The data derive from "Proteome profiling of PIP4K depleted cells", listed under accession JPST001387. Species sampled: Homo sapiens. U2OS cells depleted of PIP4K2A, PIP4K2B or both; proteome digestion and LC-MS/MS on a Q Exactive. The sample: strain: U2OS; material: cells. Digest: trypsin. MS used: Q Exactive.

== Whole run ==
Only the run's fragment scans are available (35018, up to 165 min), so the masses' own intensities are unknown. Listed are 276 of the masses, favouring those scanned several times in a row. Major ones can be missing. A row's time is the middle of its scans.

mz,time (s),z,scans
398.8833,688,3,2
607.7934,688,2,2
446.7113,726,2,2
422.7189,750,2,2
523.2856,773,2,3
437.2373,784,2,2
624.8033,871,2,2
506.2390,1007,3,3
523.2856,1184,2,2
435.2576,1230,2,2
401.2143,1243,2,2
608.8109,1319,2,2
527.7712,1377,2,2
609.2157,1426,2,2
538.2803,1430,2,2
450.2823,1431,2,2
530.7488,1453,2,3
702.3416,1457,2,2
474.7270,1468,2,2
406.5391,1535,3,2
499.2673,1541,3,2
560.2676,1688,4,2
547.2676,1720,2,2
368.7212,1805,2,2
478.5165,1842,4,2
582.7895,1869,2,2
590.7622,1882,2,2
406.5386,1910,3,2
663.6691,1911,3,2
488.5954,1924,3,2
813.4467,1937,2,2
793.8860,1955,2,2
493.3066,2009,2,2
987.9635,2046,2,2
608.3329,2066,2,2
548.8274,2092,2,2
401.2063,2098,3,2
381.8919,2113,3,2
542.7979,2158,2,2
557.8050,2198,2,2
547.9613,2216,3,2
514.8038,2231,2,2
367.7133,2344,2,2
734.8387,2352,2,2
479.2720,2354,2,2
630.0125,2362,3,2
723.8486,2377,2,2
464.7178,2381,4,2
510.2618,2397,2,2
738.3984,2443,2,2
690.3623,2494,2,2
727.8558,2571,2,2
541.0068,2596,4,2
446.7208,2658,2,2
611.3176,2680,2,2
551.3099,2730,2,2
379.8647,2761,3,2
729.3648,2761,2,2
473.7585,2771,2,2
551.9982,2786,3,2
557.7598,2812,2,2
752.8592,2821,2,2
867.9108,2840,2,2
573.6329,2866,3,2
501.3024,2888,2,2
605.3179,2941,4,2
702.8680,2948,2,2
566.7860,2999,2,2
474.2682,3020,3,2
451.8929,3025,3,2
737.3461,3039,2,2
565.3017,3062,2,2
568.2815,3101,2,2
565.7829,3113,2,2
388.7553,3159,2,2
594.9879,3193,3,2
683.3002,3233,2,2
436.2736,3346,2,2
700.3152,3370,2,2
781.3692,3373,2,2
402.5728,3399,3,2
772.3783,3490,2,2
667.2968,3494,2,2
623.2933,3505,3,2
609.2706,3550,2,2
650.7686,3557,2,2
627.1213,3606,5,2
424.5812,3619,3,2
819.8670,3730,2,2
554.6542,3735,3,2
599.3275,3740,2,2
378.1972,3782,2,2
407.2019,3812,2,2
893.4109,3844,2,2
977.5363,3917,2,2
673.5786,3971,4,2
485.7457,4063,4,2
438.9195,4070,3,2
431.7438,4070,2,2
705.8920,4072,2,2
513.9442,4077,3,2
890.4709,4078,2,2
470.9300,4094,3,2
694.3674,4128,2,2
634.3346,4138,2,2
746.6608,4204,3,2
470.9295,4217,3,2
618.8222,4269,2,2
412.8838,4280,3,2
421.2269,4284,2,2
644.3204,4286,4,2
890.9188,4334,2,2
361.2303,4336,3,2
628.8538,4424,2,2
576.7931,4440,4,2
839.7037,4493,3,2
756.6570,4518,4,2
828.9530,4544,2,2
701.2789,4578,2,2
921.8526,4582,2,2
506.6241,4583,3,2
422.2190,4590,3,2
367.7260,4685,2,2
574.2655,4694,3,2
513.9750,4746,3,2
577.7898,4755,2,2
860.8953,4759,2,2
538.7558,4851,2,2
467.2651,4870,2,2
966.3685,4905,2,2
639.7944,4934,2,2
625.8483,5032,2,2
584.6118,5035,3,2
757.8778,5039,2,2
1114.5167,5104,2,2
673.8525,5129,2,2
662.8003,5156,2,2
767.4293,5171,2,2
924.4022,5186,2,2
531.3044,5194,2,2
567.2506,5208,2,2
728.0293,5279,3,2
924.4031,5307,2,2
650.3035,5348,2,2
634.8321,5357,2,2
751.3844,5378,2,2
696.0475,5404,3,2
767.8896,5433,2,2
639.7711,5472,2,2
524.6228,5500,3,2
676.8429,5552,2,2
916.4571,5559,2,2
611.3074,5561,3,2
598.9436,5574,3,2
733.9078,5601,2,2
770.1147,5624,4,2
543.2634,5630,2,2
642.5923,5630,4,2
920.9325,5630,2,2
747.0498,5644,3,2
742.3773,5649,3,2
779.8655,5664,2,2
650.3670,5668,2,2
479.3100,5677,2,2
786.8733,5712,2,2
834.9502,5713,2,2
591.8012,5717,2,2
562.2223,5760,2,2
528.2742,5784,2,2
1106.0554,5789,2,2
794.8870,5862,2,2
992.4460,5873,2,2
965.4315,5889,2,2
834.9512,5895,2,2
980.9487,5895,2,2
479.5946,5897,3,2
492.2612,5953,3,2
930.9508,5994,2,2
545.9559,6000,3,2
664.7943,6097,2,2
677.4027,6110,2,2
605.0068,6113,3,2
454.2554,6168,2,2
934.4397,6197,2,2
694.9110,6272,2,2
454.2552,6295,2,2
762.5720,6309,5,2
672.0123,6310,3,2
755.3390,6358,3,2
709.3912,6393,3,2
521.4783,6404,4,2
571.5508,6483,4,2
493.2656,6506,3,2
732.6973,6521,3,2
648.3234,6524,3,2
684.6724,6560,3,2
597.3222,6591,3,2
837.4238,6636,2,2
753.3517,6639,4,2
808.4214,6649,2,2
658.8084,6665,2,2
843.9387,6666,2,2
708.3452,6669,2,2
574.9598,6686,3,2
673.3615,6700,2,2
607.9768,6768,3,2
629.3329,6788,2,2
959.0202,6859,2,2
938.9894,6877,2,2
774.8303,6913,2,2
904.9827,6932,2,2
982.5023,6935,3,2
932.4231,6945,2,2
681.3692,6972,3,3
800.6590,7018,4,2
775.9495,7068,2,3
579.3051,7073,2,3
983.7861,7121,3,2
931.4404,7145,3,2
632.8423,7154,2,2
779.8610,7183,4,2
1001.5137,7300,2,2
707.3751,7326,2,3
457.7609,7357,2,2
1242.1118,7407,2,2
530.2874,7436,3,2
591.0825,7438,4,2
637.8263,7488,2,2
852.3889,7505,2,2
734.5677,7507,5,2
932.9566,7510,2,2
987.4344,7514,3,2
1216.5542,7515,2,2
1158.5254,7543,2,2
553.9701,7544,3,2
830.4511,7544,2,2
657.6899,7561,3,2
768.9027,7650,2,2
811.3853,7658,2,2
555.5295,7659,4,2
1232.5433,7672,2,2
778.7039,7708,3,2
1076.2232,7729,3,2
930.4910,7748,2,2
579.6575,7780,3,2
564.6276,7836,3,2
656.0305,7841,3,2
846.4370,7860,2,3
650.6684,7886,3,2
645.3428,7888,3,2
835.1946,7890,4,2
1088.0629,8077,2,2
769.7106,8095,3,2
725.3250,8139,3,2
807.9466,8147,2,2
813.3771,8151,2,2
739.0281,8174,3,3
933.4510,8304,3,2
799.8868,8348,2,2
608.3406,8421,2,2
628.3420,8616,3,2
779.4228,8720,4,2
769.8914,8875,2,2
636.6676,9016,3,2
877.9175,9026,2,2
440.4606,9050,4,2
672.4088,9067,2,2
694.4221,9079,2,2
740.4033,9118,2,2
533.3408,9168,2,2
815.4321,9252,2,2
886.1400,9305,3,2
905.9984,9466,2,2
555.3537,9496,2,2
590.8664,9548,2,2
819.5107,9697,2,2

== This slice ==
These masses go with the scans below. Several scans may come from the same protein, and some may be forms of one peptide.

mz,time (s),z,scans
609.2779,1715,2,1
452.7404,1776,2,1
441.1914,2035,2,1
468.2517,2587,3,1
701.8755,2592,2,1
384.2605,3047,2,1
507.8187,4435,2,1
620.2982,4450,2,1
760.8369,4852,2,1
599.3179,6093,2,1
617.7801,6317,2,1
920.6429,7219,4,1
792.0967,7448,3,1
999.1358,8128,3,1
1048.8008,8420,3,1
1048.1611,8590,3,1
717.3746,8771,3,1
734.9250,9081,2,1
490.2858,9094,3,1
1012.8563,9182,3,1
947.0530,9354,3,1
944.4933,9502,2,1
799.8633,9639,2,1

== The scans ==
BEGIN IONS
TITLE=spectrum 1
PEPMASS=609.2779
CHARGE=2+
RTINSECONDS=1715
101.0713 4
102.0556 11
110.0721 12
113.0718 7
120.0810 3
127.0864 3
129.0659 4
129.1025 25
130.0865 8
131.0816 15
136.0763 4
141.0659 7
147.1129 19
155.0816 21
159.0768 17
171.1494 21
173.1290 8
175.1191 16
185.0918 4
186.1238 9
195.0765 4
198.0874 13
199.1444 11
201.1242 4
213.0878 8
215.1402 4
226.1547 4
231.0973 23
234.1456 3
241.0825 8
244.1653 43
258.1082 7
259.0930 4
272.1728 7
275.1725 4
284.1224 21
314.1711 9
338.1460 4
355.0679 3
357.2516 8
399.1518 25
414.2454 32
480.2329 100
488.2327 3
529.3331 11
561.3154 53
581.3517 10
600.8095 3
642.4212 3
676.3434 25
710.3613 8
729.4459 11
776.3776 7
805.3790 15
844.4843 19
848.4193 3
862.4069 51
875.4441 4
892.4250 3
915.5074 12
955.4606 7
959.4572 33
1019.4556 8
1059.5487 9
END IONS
Matched peaks: a1 (102.0556), Imm-F (120.0810), int PG-CO (127.0864), int PG (155.0816), y1 (175.1191), a2 (231.0973), b2-H2O (241.0825), b2 (259.0930), int EPG (284.1224), int PGED (399.1518), y4 (414.2454), y9++ (480.2329), y5 (561.3154), y6 (676.3434), y7 (805.3790), y8 (862.4069), y9 (959.4572)
Call: EEPGEDFPAAR
Conf.: firm
Other candidates: none close

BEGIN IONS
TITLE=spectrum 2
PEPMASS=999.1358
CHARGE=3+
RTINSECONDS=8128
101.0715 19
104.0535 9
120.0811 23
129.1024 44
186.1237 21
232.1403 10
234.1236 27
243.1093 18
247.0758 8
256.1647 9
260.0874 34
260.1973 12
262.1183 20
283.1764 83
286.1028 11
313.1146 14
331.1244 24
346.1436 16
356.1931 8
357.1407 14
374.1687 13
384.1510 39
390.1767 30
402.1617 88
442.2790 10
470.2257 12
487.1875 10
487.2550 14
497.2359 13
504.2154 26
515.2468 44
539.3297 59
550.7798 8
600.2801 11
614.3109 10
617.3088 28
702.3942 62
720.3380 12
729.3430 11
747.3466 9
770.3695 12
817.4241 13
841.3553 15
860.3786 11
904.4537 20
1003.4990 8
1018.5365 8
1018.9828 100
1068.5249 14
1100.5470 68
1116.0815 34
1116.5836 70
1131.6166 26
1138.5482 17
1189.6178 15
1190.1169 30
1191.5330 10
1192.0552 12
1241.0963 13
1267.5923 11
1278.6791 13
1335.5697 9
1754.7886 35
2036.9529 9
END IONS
Matched peaks: Imm-M (104.0535), Imm-F (120.0811), int GK (186.1237), y2 (232.1403), int DM (247.0758), int AAI (256.1647), b3 (260.0874), int PGK (283.1764), b4-H2O (313.1146), b4 (331.1244), int VDM (346.1436), a5 (374.1687), b5-H2O (384.1510), b5 (402.1617), y4 (442.2790), b6-H2O (497.2359), b6 (515.2468), y5 (539.3297), b7 (614.3109), y6 (702.3942), b8 (729.3430), y7 (817.4241), b9 (860.3786), y8 (904.4537), y18++ (1018.9828), y19++ (1068.5249), y10 (1138.5482), y22++ (1241.0963), y11 (1267.5923), y15 (1754.7886), y18 (2036.9529)
Call: SGDAAIVDMVPGKPMC[Carbamidomethyl]VESFSDYPPLGR
Conf.: firm
Other candidates: none close

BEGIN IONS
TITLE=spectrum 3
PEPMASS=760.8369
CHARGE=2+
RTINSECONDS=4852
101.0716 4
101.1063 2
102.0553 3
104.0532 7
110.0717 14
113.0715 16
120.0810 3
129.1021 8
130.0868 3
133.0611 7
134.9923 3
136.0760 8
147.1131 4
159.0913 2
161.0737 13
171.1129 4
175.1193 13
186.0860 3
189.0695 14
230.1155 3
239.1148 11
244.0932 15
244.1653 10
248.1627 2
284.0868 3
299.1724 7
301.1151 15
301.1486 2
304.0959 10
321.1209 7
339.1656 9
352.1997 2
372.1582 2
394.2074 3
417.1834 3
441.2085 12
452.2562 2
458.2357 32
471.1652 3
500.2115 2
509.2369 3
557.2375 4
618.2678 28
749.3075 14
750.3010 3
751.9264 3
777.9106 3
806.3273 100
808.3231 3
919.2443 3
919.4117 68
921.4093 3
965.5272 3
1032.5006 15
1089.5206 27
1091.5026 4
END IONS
Matched peaks: Imm-Q (101.0716), Imm-E (102.0553), Imm-M (104.0532), a2 (161.0737), int GL (171.1129), y1 (175.1193), int QG (186.0860), b2 (189.0695), int DQ (244.0932), int QGL (299.1724), int DQG (301.1151), b3 (304.0959), y4-NH3 (441.2085), y4 (458.2357), b5-H2O (471.1652), y5 (618.2678), y6 (749.3075), y7 (806.3273), y8 (919.4117), y9 (1032.5006), y10 (1089.5206)
Call: GMDQGLLGMC[Carbamidomethyl]PGER
Conf.: firm
Other candidates: none close

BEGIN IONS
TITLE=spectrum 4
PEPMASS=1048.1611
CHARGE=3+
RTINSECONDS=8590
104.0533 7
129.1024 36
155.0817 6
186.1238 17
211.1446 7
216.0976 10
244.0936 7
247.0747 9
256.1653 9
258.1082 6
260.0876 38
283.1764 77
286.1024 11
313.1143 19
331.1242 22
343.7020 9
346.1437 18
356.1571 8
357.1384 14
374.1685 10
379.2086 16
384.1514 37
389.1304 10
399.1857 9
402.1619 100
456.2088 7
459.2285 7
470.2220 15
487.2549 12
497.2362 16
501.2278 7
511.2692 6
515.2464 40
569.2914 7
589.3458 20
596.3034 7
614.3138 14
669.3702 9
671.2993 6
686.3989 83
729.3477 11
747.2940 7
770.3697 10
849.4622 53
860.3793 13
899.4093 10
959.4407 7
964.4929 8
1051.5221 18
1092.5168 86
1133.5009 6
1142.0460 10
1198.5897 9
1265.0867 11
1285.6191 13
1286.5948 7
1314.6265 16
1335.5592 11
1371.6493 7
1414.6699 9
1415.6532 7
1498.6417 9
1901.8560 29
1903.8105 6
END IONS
Relative to scan 2, this peptide measures about 147.08 Da heavier. Recurring here: that scan's b3, b4, b5, b6, b7, b8 and b9. Shifted by that mass: that scan's y2 to 379.2086 (y3 here), y4 to 589.3458 (y5 here), y5 to 686.3989 (y6 here), y6 to 849.4622 (y7 here), y7 to 964.4929 (y8 here).
Matched peaks: Imm-M (104.0533), int PG (155.0817), int GK (186.1238), int PL (211.1446), int GDA (244.0936), int DM (247.0747), int AAI (256.1653), int DAA (258.1082), b3 (260.0876), int PGK (283.1764), b4-H2O (313.1143), b4 (331.1242), y6++ (343.7020), int VDM (346.1437), a5 (374.1685), y3 (379.2086), b5-H2O (384.1514), int PMC[Carbamidomethyl] (389.1304), b5 (402.1619), int IVDM (459.2285), a6 (487.2549), b6-H2O (497.2362), int PGKPM (511.2692), b6 (515.2464), y5 (589.3458), b7-H2O (596.3034), b7 (614.3138), y6-NH3 (669.3702), int PGKPMC[Carbamidomethyl] (671.2993), y6 (686.3989), b8 (729.3477), y7 (849.4622), b9 (860.3793), y8 (964.4929), y9 (1051.5221), y19++ (1092.5168), y20++ (1142.0460), y10 (1198.5897), y22++ (1265.0867), y11 (1285.6191), y23++ (1314.6265), y12 (1414.6699), y16 (1901.8560)
Call: SGDAAIVDMVPGKPMC[Carbamidomethyl]VESFSDYPPLGRF
Conf.: firm
Other candidates: none close

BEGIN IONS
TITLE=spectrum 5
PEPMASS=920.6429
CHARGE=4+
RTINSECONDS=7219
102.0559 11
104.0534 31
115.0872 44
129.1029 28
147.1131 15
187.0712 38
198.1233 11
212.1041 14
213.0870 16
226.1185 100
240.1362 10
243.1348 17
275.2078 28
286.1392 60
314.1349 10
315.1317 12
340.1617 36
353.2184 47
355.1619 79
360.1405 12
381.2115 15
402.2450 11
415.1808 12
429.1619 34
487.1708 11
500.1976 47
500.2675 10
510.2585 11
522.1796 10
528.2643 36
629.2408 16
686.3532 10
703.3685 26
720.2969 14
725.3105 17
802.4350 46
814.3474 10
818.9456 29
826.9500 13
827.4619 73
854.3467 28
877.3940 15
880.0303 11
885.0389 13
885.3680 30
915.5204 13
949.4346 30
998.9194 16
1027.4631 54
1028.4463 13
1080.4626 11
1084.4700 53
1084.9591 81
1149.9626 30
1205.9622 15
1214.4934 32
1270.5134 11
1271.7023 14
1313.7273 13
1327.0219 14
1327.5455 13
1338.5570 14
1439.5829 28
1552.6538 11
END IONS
Matched peaks: a1 (102.0559), Imm-M (104.0534), y1-H2O (129.1029), y1 (147.1131), b2 (187.0712), y2 (275.2078), b3 (286.1392), int PDT (314.1349), int PQE (355.1619), int TEE (360.1405), b4-H2O (381.2115), int PDTD (429.1619), int PDTDA (500.1976), a5 (500.2675), b5-H2O (510.2585), b5 (528.2643), y6-NH3 (686.3532), y6 (703.3685), y12++ (720.2969), y23+++ (885.0389), y23+++ iso1 (885.3680), y8 (949.4346), b10 (1027.4631), y9 (1080.4626), y19++ (1084.4700), y20++ (1149.9626), y21++ (1214.4934), y11 (1338.5570), b15-NH3 (1552.6538)
Call: EGVIEPDTDAPQEMGDENAEITEEMMDQANDKK
Conf.: good
Other candidates: none close

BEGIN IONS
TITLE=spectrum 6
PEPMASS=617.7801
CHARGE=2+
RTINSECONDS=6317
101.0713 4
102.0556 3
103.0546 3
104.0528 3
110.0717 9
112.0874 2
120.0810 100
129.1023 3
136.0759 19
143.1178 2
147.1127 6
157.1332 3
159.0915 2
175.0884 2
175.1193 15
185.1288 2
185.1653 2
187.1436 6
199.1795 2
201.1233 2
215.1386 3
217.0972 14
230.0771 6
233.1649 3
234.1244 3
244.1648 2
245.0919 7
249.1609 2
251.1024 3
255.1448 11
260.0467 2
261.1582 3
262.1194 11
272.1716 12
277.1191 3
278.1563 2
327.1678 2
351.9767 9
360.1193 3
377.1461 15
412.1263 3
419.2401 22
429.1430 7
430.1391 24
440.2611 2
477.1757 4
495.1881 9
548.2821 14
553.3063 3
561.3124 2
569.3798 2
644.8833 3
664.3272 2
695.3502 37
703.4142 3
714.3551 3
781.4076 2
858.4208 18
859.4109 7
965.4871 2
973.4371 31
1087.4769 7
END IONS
Matched peaks: Imm-E (102.0556), Imm-R-NH3 (112.0874), Imm-F (120.0810), Imm-Y (136.0759), y1 (175.1193), int ND (230.0771), a2 (234.1244), b2-NH3 (245.0919), y2-NH3 (255.1448), b2 (262.1194), y2 (272.1716), int FE (277.1191), b3-NH3 (360.1193), b3 (377.1461), y3 (419.2401), y4 (548.2821), y5 (695.3502), y6 (858.4208), y7 (973.4371), y8 (1087.4769)
Call: FNDYFEFPR
Conf.: firm
Other candidates: none close

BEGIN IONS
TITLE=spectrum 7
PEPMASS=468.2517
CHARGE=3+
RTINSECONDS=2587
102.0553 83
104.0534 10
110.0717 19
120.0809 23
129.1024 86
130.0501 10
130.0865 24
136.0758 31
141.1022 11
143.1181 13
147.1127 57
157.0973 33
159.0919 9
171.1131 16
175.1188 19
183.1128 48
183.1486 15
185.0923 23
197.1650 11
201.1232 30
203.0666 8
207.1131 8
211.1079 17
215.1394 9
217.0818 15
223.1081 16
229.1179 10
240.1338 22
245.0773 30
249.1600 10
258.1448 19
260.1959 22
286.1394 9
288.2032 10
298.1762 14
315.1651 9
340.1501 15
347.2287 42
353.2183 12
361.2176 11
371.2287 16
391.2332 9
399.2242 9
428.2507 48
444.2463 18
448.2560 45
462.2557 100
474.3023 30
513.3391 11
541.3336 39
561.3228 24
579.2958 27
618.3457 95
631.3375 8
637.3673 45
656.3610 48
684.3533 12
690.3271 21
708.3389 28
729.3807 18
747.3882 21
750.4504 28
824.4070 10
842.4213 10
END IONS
Matched peaks: Imm-E (102.0553), y1-H2O (129.1024), y1-NH3 (130.0865), int LG-CO (143.1181), y1 (147.1127), int GV (157.0973), int LG (171.1131), int SL-H2O (183.1128), int SL (201.1232), int DS (203.0666), int DE-CO (217.0818), b2-H2O (240.1338), int DE (245.0773), b2 (258.1448), y2 (260.1959), int GLD (286.1394), y3 (347.2287), b3-H2O (353.2183), b3 (371.2287), int LGLD (399.2242), b4 (428.2507), y4-H2O (444.2463), y4 (462.2557), a5 (513.3391), b5 (541.3336), y5 (561.3228), y6 (618.3457), b6 (656.3610), y7-H2O (729.3807), y7 (747.3882), b8-H2O (824.4070), b8 (842.4213)
Call: KELGLDEGVDSLK
Conf.: firm
Other candidates: none close
Likely also present: EVEMGPFK (2+), giving b2 (229.1179), y3 (391.2332), y4 (448.2560), y5 (579.2958), y6 (708.3389)

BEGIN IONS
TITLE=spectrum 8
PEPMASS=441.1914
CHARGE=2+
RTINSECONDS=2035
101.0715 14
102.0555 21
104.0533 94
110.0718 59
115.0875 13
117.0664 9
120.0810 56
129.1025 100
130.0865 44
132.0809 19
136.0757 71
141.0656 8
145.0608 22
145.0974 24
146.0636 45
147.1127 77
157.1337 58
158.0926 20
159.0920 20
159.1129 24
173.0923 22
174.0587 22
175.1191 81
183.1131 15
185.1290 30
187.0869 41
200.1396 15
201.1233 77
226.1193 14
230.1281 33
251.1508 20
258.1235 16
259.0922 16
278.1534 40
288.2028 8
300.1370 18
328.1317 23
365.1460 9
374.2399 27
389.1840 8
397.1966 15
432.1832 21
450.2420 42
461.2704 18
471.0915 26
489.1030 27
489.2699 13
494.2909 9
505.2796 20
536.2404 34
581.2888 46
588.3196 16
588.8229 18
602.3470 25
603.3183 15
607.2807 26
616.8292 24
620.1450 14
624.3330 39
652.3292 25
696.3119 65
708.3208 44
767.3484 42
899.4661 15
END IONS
Matched peaks: Imm-E (102.0555), Imm-M (104.0533), y1-H2O (129.1025), y1-NH3 (130.0865), a1 (146.0636), y1 (147.1127), b1 (174.0587), y2 (278.1534), b3-H2O (328.1317), y3-H2O (389.1840), parent-H2O++ (432.1832), y4 (536.2404), y5 (607.2807), y6 (708.3208)
Call: [Acetyl]-MTAEEMK
Conf.: firm
Other candidates: none close

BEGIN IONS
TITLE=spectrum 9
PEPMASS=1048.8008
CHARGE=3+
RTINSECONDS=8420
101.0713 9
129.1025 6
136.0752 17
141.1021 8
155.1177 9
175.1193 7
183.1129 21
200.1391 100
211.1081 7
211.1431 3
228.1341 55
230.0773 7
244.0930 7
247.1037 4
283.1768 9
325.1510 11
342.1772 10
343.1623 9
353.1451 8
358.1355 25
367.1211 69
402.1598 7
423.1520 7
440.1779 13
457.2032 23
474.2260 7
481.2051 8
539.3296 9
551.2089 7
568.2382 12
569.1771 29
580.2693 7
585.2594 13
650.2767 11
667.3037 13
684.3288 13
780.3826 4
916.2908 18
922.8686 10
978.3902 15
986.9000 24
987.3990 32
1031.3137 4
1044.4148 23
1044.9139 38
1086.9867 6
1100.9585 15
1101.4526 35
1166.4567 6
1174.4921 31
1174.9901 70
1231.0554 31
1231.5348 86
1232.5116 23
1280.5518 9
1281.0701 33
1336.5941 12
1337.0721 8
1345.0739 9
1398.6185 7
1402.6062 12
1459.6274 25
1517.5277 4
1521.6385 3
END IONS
Matched peaks: Imm-Q (101.0713), y1 (175.1193), a2 (200.1391), b2-NH3 (211.1081), b2 (228.1341), b3-NH3 (325.1510), b3 (342.1772), int LND (343.1623), int NDQ (358.1355), b4-NH3 (440.1779), b4 (457.2032), b5-NH3 (568.2382), b5 (585.2594), b6-NH3 (667.3037), b6 (684.3288), b7-NH3 (780.3826), y7 (916.2908), y15++ (922.8686), y16-NH3++ (978.3902), y16++ (986.9000), y16++ iso1 (987.3990), y17++ (1044.4148), y17++ iso1 (1044.9139), y18++ (1100.9585), y18++ iso1 (1101.4526), y19++ (1174.4921), y19++ iso1 (1174.9901), y20++ (1231.0554), y21++ (1280.5518)
Call: NLNDQVLFIDQGNRPLFEDM[Dioxidation]TDSDC[Carbamidomethyl]R
Conf.: speculative
Other candidates: none close

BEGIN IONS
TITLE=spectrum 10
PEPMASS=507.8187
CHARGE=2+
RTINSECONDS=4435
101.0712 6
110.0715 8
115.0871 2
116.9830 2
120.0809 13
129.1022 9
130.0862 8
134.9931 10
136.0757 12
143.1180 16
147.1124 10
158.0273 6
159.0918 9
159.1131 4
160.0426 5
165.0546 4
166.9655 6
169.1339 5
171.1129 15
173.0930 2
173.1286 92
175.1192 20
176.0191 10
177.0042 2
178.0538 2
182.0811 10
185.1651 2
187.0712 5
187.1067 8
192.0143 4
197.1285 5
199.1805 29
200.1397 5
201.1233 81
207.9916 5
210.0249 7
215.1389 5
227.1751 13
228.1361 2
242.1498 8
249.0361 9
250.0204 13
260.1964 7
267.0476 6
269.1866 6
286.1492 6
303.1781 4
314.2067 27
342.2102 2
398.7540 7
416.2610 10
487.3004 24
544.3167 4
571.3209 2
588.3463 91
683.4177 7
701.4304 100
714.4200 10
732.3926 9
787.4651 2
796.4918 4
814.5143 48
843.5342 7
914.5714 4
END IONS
Matched peaks: Imm-Q (101.0712), int TA (173.0930), a2 (173.1286), y1 (175.1192), int LT-H2O (197.1285), int LI-CO (199.1805), b2 (201.1233), int LT (215.1389), int LI (227.1751), int LQ (242.1498), y2-NH3 (286.1492), y2 (303.1781), b3 (314.2067), y6-H2O++ (342.2102), y7-H2O++ (398.7540), y3 (416.2610), y4 (487.3004), y5-NH3 (571.3209), y5 (588.3463), y6-H2O (683.4177), y6 (701.4304), y7 (814.5143)
Call: SLILTALQR
Conf.: firm
Other candidates: none close

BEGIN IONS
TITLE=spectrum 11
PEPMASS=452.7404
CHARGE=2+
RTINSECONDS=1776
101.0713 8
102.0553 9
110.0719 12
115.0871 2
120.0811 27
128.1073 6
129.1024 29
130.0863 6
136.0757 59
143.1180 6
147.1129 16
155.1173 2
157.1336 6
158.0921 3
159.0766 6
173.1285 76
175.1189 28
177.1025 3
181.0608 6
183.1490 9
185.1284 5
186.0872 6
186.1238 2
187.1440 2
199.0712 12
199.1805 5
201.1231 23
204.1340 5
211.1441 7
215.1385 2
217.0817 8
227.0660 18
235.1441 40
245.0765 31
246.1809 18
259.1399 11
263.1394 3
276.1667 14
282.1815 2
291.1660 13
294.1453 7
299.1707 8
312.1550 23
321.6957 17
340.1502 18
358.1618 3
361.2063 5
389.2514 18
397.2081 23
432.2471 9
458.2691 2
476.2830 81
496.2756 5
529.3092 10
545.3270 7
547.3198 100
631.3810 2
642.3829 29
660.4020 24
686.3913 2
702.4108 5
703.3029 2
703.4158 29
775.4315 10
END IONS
Matched peaks: a1 (102.0553), int IA-CO (157.1336), y1-NH3 (158.0921), int AS (159.0766), int SL-CO (173.1285), y1 (175.1189), int IA (185.1284), int LT-CO (187.1440), int SL (201.1231), int LT (215.1385), a2 (217.0817), b2-H2O (227.0660), b2 (245.0765), y2-NH3 (259.1399), y2 (276.1667), b3-H2O (340.1502), b3 (358.1618), y3 (389.2514), y4-H2O (458.2691), y4 (476.2830), y5-H2O (529.3092), y5 (547.3198), y6 (660.4020), y7 (775.4315)
Call: EDIASLTR
Conf.: firm
Other candidates: none close

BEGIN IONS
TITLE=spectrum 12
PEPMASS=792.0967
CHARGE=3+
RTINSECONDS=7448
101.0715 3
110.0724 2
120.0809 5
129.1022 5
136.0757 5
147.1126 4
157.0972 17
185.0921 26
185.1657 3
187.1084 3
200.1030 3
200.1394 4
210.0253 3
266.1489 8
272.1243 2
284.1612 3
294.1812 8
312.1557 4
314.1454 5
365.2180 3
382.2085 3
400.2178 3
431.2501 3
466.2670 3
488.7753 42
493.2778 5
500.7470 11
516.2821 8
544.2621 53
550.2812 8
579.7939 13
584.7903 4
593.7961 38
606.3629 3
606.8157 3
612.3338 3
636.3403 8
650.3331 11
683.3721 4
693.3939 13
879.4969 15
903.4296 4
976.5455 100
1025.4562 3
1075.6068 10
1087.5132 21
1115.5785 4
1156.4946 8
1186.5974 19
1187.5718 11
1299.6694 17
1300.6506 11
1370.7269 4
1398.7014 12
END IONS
Matched peaks: Imm-Q (101.0715), Imm-F (120.0809), y1-H2O (129.1022), y1 (147.1126), a2 (157.0972), b2 (185.0921), int SV (187.1084), int QA (200.1030), int VPS-H2O (266.1489), b3 (272.1243), int VPS (284.1612), y2 (294.1812), int PVD (312.1557), y3 (365.2180), int SLQA (400.2178), y9++ (488.7753), y4 (493.2778), b10++ (544.2621), b11-H2O++ (584.7903), b11++ (593.7961), y5 (606.3629), int PSVSLQ (612.3338), b12++ (650.3331), y6 (693.3939), y8 (879.4969), y9 (976.5455), y10 (1075.6068), b10 (1087.5132), b12 (1299.6694)
Call: SPSSFNRPVDVLVPSVSLQAFK
Conf.: firm
Other candidates: none close

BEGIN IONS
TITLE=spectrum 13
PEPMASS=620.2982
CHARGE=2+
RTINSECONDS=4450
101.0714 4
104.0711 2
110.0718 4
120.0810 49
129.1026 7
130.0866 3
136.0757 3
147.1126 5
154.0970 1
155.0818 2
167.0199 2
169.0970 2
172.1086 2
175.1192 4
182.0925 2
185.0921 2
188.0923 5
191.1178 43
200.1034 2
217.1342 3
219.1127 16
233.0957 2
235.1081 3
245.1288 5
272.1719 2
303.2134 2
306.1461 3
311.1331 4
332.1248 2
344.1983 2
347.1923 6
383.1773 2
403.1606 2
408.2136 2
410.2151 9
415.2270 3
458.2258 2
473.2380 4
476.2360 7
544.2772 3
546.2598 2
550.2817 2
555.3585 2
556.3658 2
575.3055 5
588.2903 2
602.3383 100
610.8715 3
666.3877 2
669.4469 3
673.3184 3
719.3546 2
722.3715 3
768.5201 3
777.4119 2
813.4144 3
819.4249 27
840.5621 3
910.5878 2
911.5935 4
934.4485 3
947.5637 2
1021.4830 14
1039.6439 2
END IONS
Matched peaks: Imm-F (120.0810), y1-H2O (129.1026), y1-NH3 (130.0866), y1 (147.1126), a2 (191.1178), int PF-CO (217.1342), b2 (219.1127), int FS (235.1081), int PF (245.1288), b3 (306.1461), int PFV (344.1983), y3 (347.1923), b4-H2O (403.1606), y7++ (410.2151), y4-H2O (458.2258), int PFVE (473.2380), y4 (476.2360), int PFVEA (544.2772), y5 (575.3055), int PFVEAE (673.3184), y6 (722.3715), y7 (819.4249), y8 (934.4485), y9 (1021.4830)
Call: AFSDPFVEAEK
Conf.: firm
Other candidates: none close

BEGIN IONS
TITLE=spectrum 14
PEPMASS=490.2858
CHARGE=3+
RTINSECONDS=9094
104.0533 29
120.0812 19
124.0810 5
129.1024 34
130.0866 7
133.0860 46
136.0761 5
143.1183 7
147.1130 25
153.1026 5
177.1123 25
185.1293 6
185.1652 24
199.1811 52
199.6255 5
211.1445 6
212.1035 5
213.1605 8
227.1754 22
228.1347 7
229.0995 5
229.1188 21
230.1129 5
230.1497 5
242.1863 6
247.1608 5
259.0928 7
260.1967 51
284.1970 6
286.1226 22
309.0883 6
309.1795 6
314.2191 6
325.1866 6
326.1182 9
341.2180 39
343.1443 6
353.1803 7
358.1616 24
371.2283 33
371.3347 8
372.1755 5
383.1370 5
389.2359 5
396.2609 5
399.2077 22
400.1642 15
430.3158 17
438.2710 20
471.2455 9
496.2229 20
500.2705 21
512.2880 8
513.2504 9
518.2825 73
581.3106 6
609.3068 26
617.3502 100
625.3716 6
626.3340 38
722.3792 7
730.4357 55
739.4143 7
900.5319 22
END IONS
Matched peaks: Imm-M (104.0533), y1-H2O (129.1024), y1-NH3 (130.0866), y1 (147.1130), int LV-CO (185.1652), a2 (199.1811), int NP (212.1035), int LV (213.1605), b2 (227.1754), int IN (228.1347), int PM (229.0995), int VE (229.1188), y2-H2O (242.1863), int EE (259.0928), y2 (260.1967), int GLL (284.1970), int PMG (286.1226), y5++ (309.1795), int INP (325.1866), b3 (341.2180), int NPM (343.1443), int VEE (358.1616), y3-H2O (371.2283), int EEL (372.1755), y3 (389.2359), int PMGL (399.2077), int NPMG (400.1642), b4 (438.2710), int LVEE (471.2455), y4-H2O (500.2705), int PMGLL (512.2880), y4 (518.2825), b6-NH3 (609.3068), y5 (617.3502), b6 (626.3340), y6 (730.4357), b7 (739.4143), y8 (900.5319)
Call: IINPMGLLVEELK
Conf.: firm
Other candidates: none close

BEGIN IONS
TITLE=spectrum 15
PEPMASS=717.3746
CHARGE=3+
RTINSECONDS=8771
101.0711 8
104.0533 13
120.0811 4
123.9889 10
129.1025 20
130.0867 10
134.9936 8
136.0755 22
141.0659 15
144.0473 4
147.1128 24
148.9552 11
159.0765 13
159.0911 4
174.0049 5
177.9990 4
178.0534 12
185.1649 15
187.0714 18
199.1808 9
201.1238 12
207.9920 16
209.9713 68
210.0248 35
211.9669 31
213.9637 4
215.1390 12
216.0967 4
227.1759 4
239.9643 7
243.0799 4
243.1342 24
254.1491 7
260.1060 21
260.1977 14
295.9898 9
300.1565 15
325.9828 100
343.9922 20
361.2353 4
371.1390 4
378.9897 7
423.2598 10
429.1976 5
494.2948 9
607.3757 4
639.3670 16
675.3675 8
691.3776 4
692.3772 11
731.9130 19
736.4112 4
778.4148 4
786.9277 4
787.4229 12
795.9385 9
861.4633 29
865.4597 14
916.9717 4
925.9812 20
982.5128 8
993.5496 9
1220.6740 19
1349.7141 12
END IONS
Matched peaks: Imm-Q (101.0711), Imm-M (104.0533), y1-H2O (129.1025), y1-NH3 (130.0867), Imm-Y (136.0755), y1 (147.1128), a2 (159.0765), b2 (187.0714), y2 (260.1977), b3 (300.1565), y3 (423.2598), b4 (429.1976), y4 (494.2948), y5 (607.3757), y11++ (675.3675), y12++ (731.9130), y6 (736.4112), y13-H2O++ (786.9277), y13-NH3++ (787.4229), y13++ (795.9385), y14++ (861.4633), y7 (865.4597), y15-H2O++ (916.9717), y15++ (925.9812), y16++ (982.5128), y8 (993.5496), y10 (1220.6740), y11 (1349.7141)
Call: ADLEMQIENLKEELAYLK
Conf.: firm
Other candidates: none close

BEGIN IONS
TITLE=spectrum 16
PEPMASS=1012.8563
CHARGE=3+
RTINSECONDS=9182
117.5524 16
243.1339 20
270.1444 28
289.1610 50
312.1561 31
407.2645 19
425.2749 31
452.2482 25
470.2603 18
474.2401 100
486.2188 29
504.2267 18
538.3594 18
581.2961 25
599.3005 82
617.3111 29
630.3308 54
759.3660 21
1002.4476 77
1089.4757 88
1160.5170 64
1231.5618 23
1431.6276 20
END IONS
Matched peaks: int LE (243.1339), b3-H2O (270.1444), y3 (289.1610), int IPLT (425.2749), y6 (474.2401), b5-H2O (486.2188), b5 (504.2267), int PLTLL (538.3594), b6-H2O (599.3005), b6 (617.3111), y8 (630.3308), y9 (759.3660), y12 (1002.4476), y13 (1089.4757), y14 (1160.5170), y15 (1231.5618)
Call: SSLESIPLTLLPAAAAAGAAAASGGEEGVGGAGGR
Conf.: good
Other candidates: none close

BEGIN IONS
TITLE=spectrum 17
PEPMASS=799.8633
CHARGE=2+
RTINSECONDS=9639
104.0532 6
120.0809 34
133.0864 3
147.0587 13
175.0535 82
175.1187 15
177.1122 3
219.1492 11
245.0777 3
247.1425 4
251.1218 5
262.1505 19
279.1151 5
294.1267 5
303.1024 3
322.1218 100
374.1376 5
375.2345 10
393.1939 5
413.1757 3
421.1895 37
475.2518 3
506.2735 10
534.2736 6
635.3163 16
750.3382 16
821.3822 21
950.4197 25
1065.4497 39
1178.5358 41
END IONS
Matched peaks: Imm-M (104.0532), Imm-F (120.0809), a1 (147.0587), b1 (175.0535), y1 (175.1187), int FV-CO (219.1492), int DE (245.0777), int FV (247.1425), y2 (262.1505), a2 (294.1267), b2 (322.1218), y3 (375.2345), a3 (393.1939), b3 (421.1895), int FVLD (475.2518), y4 (506.2735), b4 (534.2736), y5 (635.3163), y6 (750.3382), y7 (821.3822), y8 (950.4197), y9 (1065.4497), y10 (1178.5358)
Call: [Carbamyl]-MFVLDEADEMLSR
Conf.: good
Other candidates: none close

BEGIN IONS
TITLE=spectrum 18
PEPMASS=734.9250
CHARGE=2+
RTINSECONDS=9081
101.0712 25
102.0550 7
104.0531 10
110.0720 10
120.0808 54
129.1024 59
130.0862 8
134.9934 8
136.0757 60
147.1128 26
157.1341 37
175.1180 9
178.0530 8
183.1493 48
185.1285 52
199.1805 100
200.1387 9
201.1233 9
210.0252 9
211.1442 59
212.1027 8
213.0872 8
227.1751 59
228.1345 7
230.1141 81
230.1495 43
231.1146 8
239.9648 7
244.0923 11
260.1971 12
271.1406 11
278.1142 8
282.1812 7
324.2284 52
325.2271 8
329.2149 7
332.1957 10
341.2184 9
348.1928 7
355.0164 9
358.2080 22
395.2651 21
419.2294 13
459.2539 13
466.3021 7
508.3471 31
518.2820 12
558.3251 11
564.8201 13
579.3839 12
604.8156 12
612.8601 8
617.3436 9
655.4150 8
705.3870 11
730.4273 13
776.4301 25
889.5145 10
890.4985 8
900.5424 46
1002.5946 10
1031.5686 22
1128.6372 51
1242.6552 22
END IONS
The same neutral mass as scan 14, in a different charge state and at about the same time. Shared peaks include that scan's b2, b3, y1, y2, y4, y5, y6 and y8.
Matched peaks: Imm-E (102.0550), Imm-M (104.0531), y1-H2O (129.1024), y1-NH3 (130.0862), y1 (147.1128), a2 (199.1805), b2 (227.1751), y2 (260.1971), b3 (341.2184), y4 (518.2820), y10++ (564.8201), y5 (617.3436), y6 (730.4273), y8 (900.5424), y9 (1031.5686), y10 (1128.6372)
Call: IINPMGLLVEELK
Conf.: firm
Other candidates: none close

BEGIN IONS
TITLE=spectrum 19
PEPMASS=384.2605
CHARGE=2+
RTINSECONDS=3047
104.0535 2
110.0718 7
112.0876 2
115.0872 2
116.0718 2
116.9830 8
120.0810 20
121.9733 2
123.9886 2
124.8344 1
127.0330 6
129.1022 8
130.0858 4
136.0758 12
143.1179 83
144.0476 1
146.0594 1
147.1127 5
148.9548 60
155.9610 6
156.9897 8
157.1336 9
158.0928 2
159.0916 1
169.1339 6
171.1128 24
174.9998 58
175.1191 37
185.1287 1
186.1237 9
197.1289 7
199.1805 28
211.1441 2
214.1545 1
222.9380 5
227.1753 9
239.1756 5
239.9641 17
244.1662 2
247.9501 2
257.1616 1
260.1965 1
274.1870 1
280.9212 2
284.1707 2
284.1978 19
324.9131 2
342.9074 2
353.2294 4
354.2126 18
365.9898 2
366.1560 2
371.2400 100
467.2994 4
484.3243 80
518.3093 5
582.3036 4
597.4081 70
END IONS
Matched peaks: Imm-R-NH3 (112.0876), a2 (143.1179), y1-NH3 (158.0928), int PV-CO (169.1339), b2 (171.1128), y1 (175.1191), int PV (197.1289), int LI-CO (199.1805), int LP (211.1441), int LI (227.1753), y2-NH3 (257.1616), y2 (274.1870), b3 (284.1978), y3-H2O (353.2294), y3-NH3 (354.2126), y3 (371.2400), y4-NH3 (467.2994), y4 (484.3243), y5 (597.4081)
Call: GLILPVR
Conf.: firm
Other candidates: none close

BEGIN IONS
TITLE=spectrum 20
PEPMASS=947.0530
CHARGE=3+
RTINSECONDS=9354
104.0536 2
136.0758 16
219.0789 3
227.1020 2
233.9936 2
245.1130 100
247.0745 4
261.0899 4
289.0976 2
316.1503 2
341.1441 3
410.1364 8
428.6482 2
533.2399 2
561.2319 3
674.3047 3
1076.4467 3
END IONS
Matched peaks: Imm-M (104.0536), Imm-Y (136.0758), a2 (219.0789), y2-H2O (227.1020), y2 (245.1130), b2 (247.0745), int ME (261.0899), y3 (316.1503), int PEN (341.1441), b3 (410.1364), int PENGY (561.2319)
Call: DMYMESEGGDGYLAPENGYLMEAAPE
Conf.: tentative
Other candidates: none close

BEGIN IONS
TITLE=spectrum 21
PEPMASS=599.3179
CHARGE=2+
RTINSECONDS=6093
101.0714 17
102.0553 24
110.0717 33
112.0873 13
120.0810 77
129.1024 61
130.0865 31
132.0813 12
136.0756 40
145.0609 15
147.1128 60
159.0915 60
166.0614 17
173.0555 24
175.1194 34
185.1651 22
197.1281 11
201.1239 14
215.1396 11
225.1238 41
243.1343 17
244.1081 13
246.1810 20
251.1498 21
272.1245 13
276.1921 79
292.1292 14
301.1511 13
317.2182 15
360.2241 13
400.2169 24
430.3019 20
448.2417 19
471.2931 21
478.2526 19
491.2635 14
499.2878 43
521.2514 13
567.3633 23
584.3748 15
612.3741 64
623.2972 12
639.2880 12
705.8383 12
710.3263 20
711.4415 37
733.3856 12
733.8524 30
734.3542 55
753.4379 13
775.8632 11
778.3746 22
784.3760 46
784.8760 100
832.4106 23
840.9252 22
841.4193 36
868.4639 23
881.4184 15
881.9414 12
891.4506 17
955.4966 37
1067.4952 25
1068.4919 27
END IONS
Matched peaks: a1 (102.0553), Imm-H (110.0717), y1-H2O (129.1024), y1-NH3 (130.0865), y1 (147.1128), Imm-W (159.0915), a2 (215.1396), b2-H2O (225.1238), b2 (243.1343), y2 (246.1810), y3 (317.2182), y4 (430.3019), y8++ (478.2526), y5 (567.3633), y6 (753.4379), y7 (868.4639), b7 (881.4184), y8 (955.4966)
Call: [Acetyl]-SLSDWHLAVK
Conf.: firm
Other candidates: none close

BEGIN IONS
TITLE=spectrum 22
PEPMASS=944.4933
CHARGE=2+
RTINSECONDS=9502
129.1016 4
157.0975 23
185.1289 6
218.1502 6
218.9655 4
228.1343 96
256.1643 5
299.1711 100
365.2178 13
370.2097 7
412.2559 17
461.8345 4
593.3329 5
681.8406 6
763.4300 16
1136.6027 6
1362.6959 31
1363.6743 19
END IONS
Matched peaks: a1 (129.1016), b1 (157.0975), int AL (185.1289), y2 (218.1502), b2 (228.1343), int AAL (256.1643), b3 (299.1711), y3 (365.2178), int AALN (370.2097), b4 (412.2559), y5 (593.3329), y13++ (681.8406), y7 (763.4300), y11 (1136.6027), y13 (1362.6959)
Call: [Carbamyl]-LAALNPESNTAGLDIFAK
Conf.: good
Other candidates: none close

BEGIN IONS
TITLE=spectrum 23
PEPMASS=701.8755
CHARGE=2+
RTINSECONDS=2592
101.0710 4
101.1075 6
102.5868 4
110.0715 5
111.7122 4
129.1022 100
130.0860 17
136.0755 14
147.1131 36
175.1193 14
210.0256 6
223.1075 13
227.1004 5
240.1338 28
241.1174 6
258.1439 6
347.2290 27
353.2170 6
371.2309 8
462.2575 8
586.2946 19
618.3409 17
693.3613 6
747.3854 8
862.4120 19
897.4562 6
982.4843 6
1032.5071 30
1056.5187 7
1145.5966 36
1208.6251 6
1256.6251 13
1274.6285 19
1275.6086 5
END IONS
The same neutral mass as scan 7, at another charge and at about the same time. Shared peaks include scan 7's b2, b3, y1, y3, y4, y6 and y7.
Matched peaks: a1 (101.1075), y1-H2O (129.1022), y1-NH3 (130.0860), y1 (147.1131), b2-H2O (240.1338), b2-NH3 (241.1174), b2 (258.1439), y3 (347.2290), b3-H2O (353.2170), b3 (371.2309), y4 (462.2575), y6 (618.3409), parent-NH3++ (693.3613), y7 (747.3854), y8 (862.4120), y10 (1032.5071), b10 (1056.5187), y11 (1145.5966), b12 (1256.6251), y12 (1274.6285)
Call: KELGLDEGVDSLK
Conf.: firm
Other candidates: none close

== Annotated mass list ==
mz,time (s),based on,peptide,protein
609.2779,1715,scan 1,EEPGEDFPAAR,TFRC
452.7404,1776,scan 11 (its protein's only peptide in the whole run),EDIASLTR,MRFAP1 (rests on one peptide)
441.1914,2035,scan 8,[Acetyl]-MTAEEMK,FKBP4
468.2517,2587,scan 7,KELGLDEGVDSLK,DNAJC9
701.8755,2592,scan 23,KELGLDEGVDSLK,DNAJC9
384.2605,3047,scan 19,GLILPVR,TEX10
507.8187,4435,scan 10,SLILTALQR,IPO4
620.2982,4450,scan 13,AFSDPFVEAEK,HSPA4
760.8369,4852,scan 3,GMDQGLLGMC[Carbamidomethyl]PGER,FKBP10
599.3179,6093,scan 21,[Acetyl]-SLSDWHLAVK,UBL7
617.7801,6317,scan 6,FNDYFEFPR,USP9X (or a close relative)
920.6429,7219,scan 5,EGVIEPDTDAPQEMGDENAEITEEMMDQANDKK,ST13
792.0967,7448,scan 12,SPSSFNRPVDVLVPSVSLQAFK,CPA4
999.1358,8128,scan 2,SGDAAIVDMVPGKPMC[Carbamidomethyl]VESFSDYPPLGR,EEF1A1 (or a close relative)
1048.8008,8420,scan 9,NLNDQVLFIDQGNRPLFEDM[Dioxidation]TDSDC[Carbamidomethyl]R (only a guess),"IL18, if the peptide is right"
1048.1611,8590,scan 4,SGDAAIVDMVPGKPMC[Carbamidomethyl]VESFSDYPPLGRF,EEF1A1 (or a close relative)
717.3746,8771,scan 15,ADLEMQIENLKEELAYLK,"KRT17 (or a close relative), a contaminant"
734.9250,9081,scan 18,IINPMGLLVEELK,MRPL44
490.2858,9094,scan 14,IINPMGLLVEELK,MRPL44
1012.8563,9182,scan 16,SSLESIPLTLLPAAAAAGAAAASGGEEGVGGAGGR,EXOC8
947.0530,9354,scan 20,DMYMESEGGDGYLAPENGYLMEAAPE (uncertain),"SNRNP70, if the peptide is right"
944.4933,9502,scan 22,[Carbamyl]-LAALNPESNTAGLDIFAK,CLIC1
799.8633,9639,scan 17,[Carbamyl]-MFVLDEADEMLSR,EIF4A1 (or a close relative)

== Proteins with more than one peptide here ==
- Scans 2 and 4: 2 peptides of Elongation factor 1-alpha 1 (EEF1A1, P68104). These scans cover residues 396-424 of its 462 residues. Each could also come from a close relative.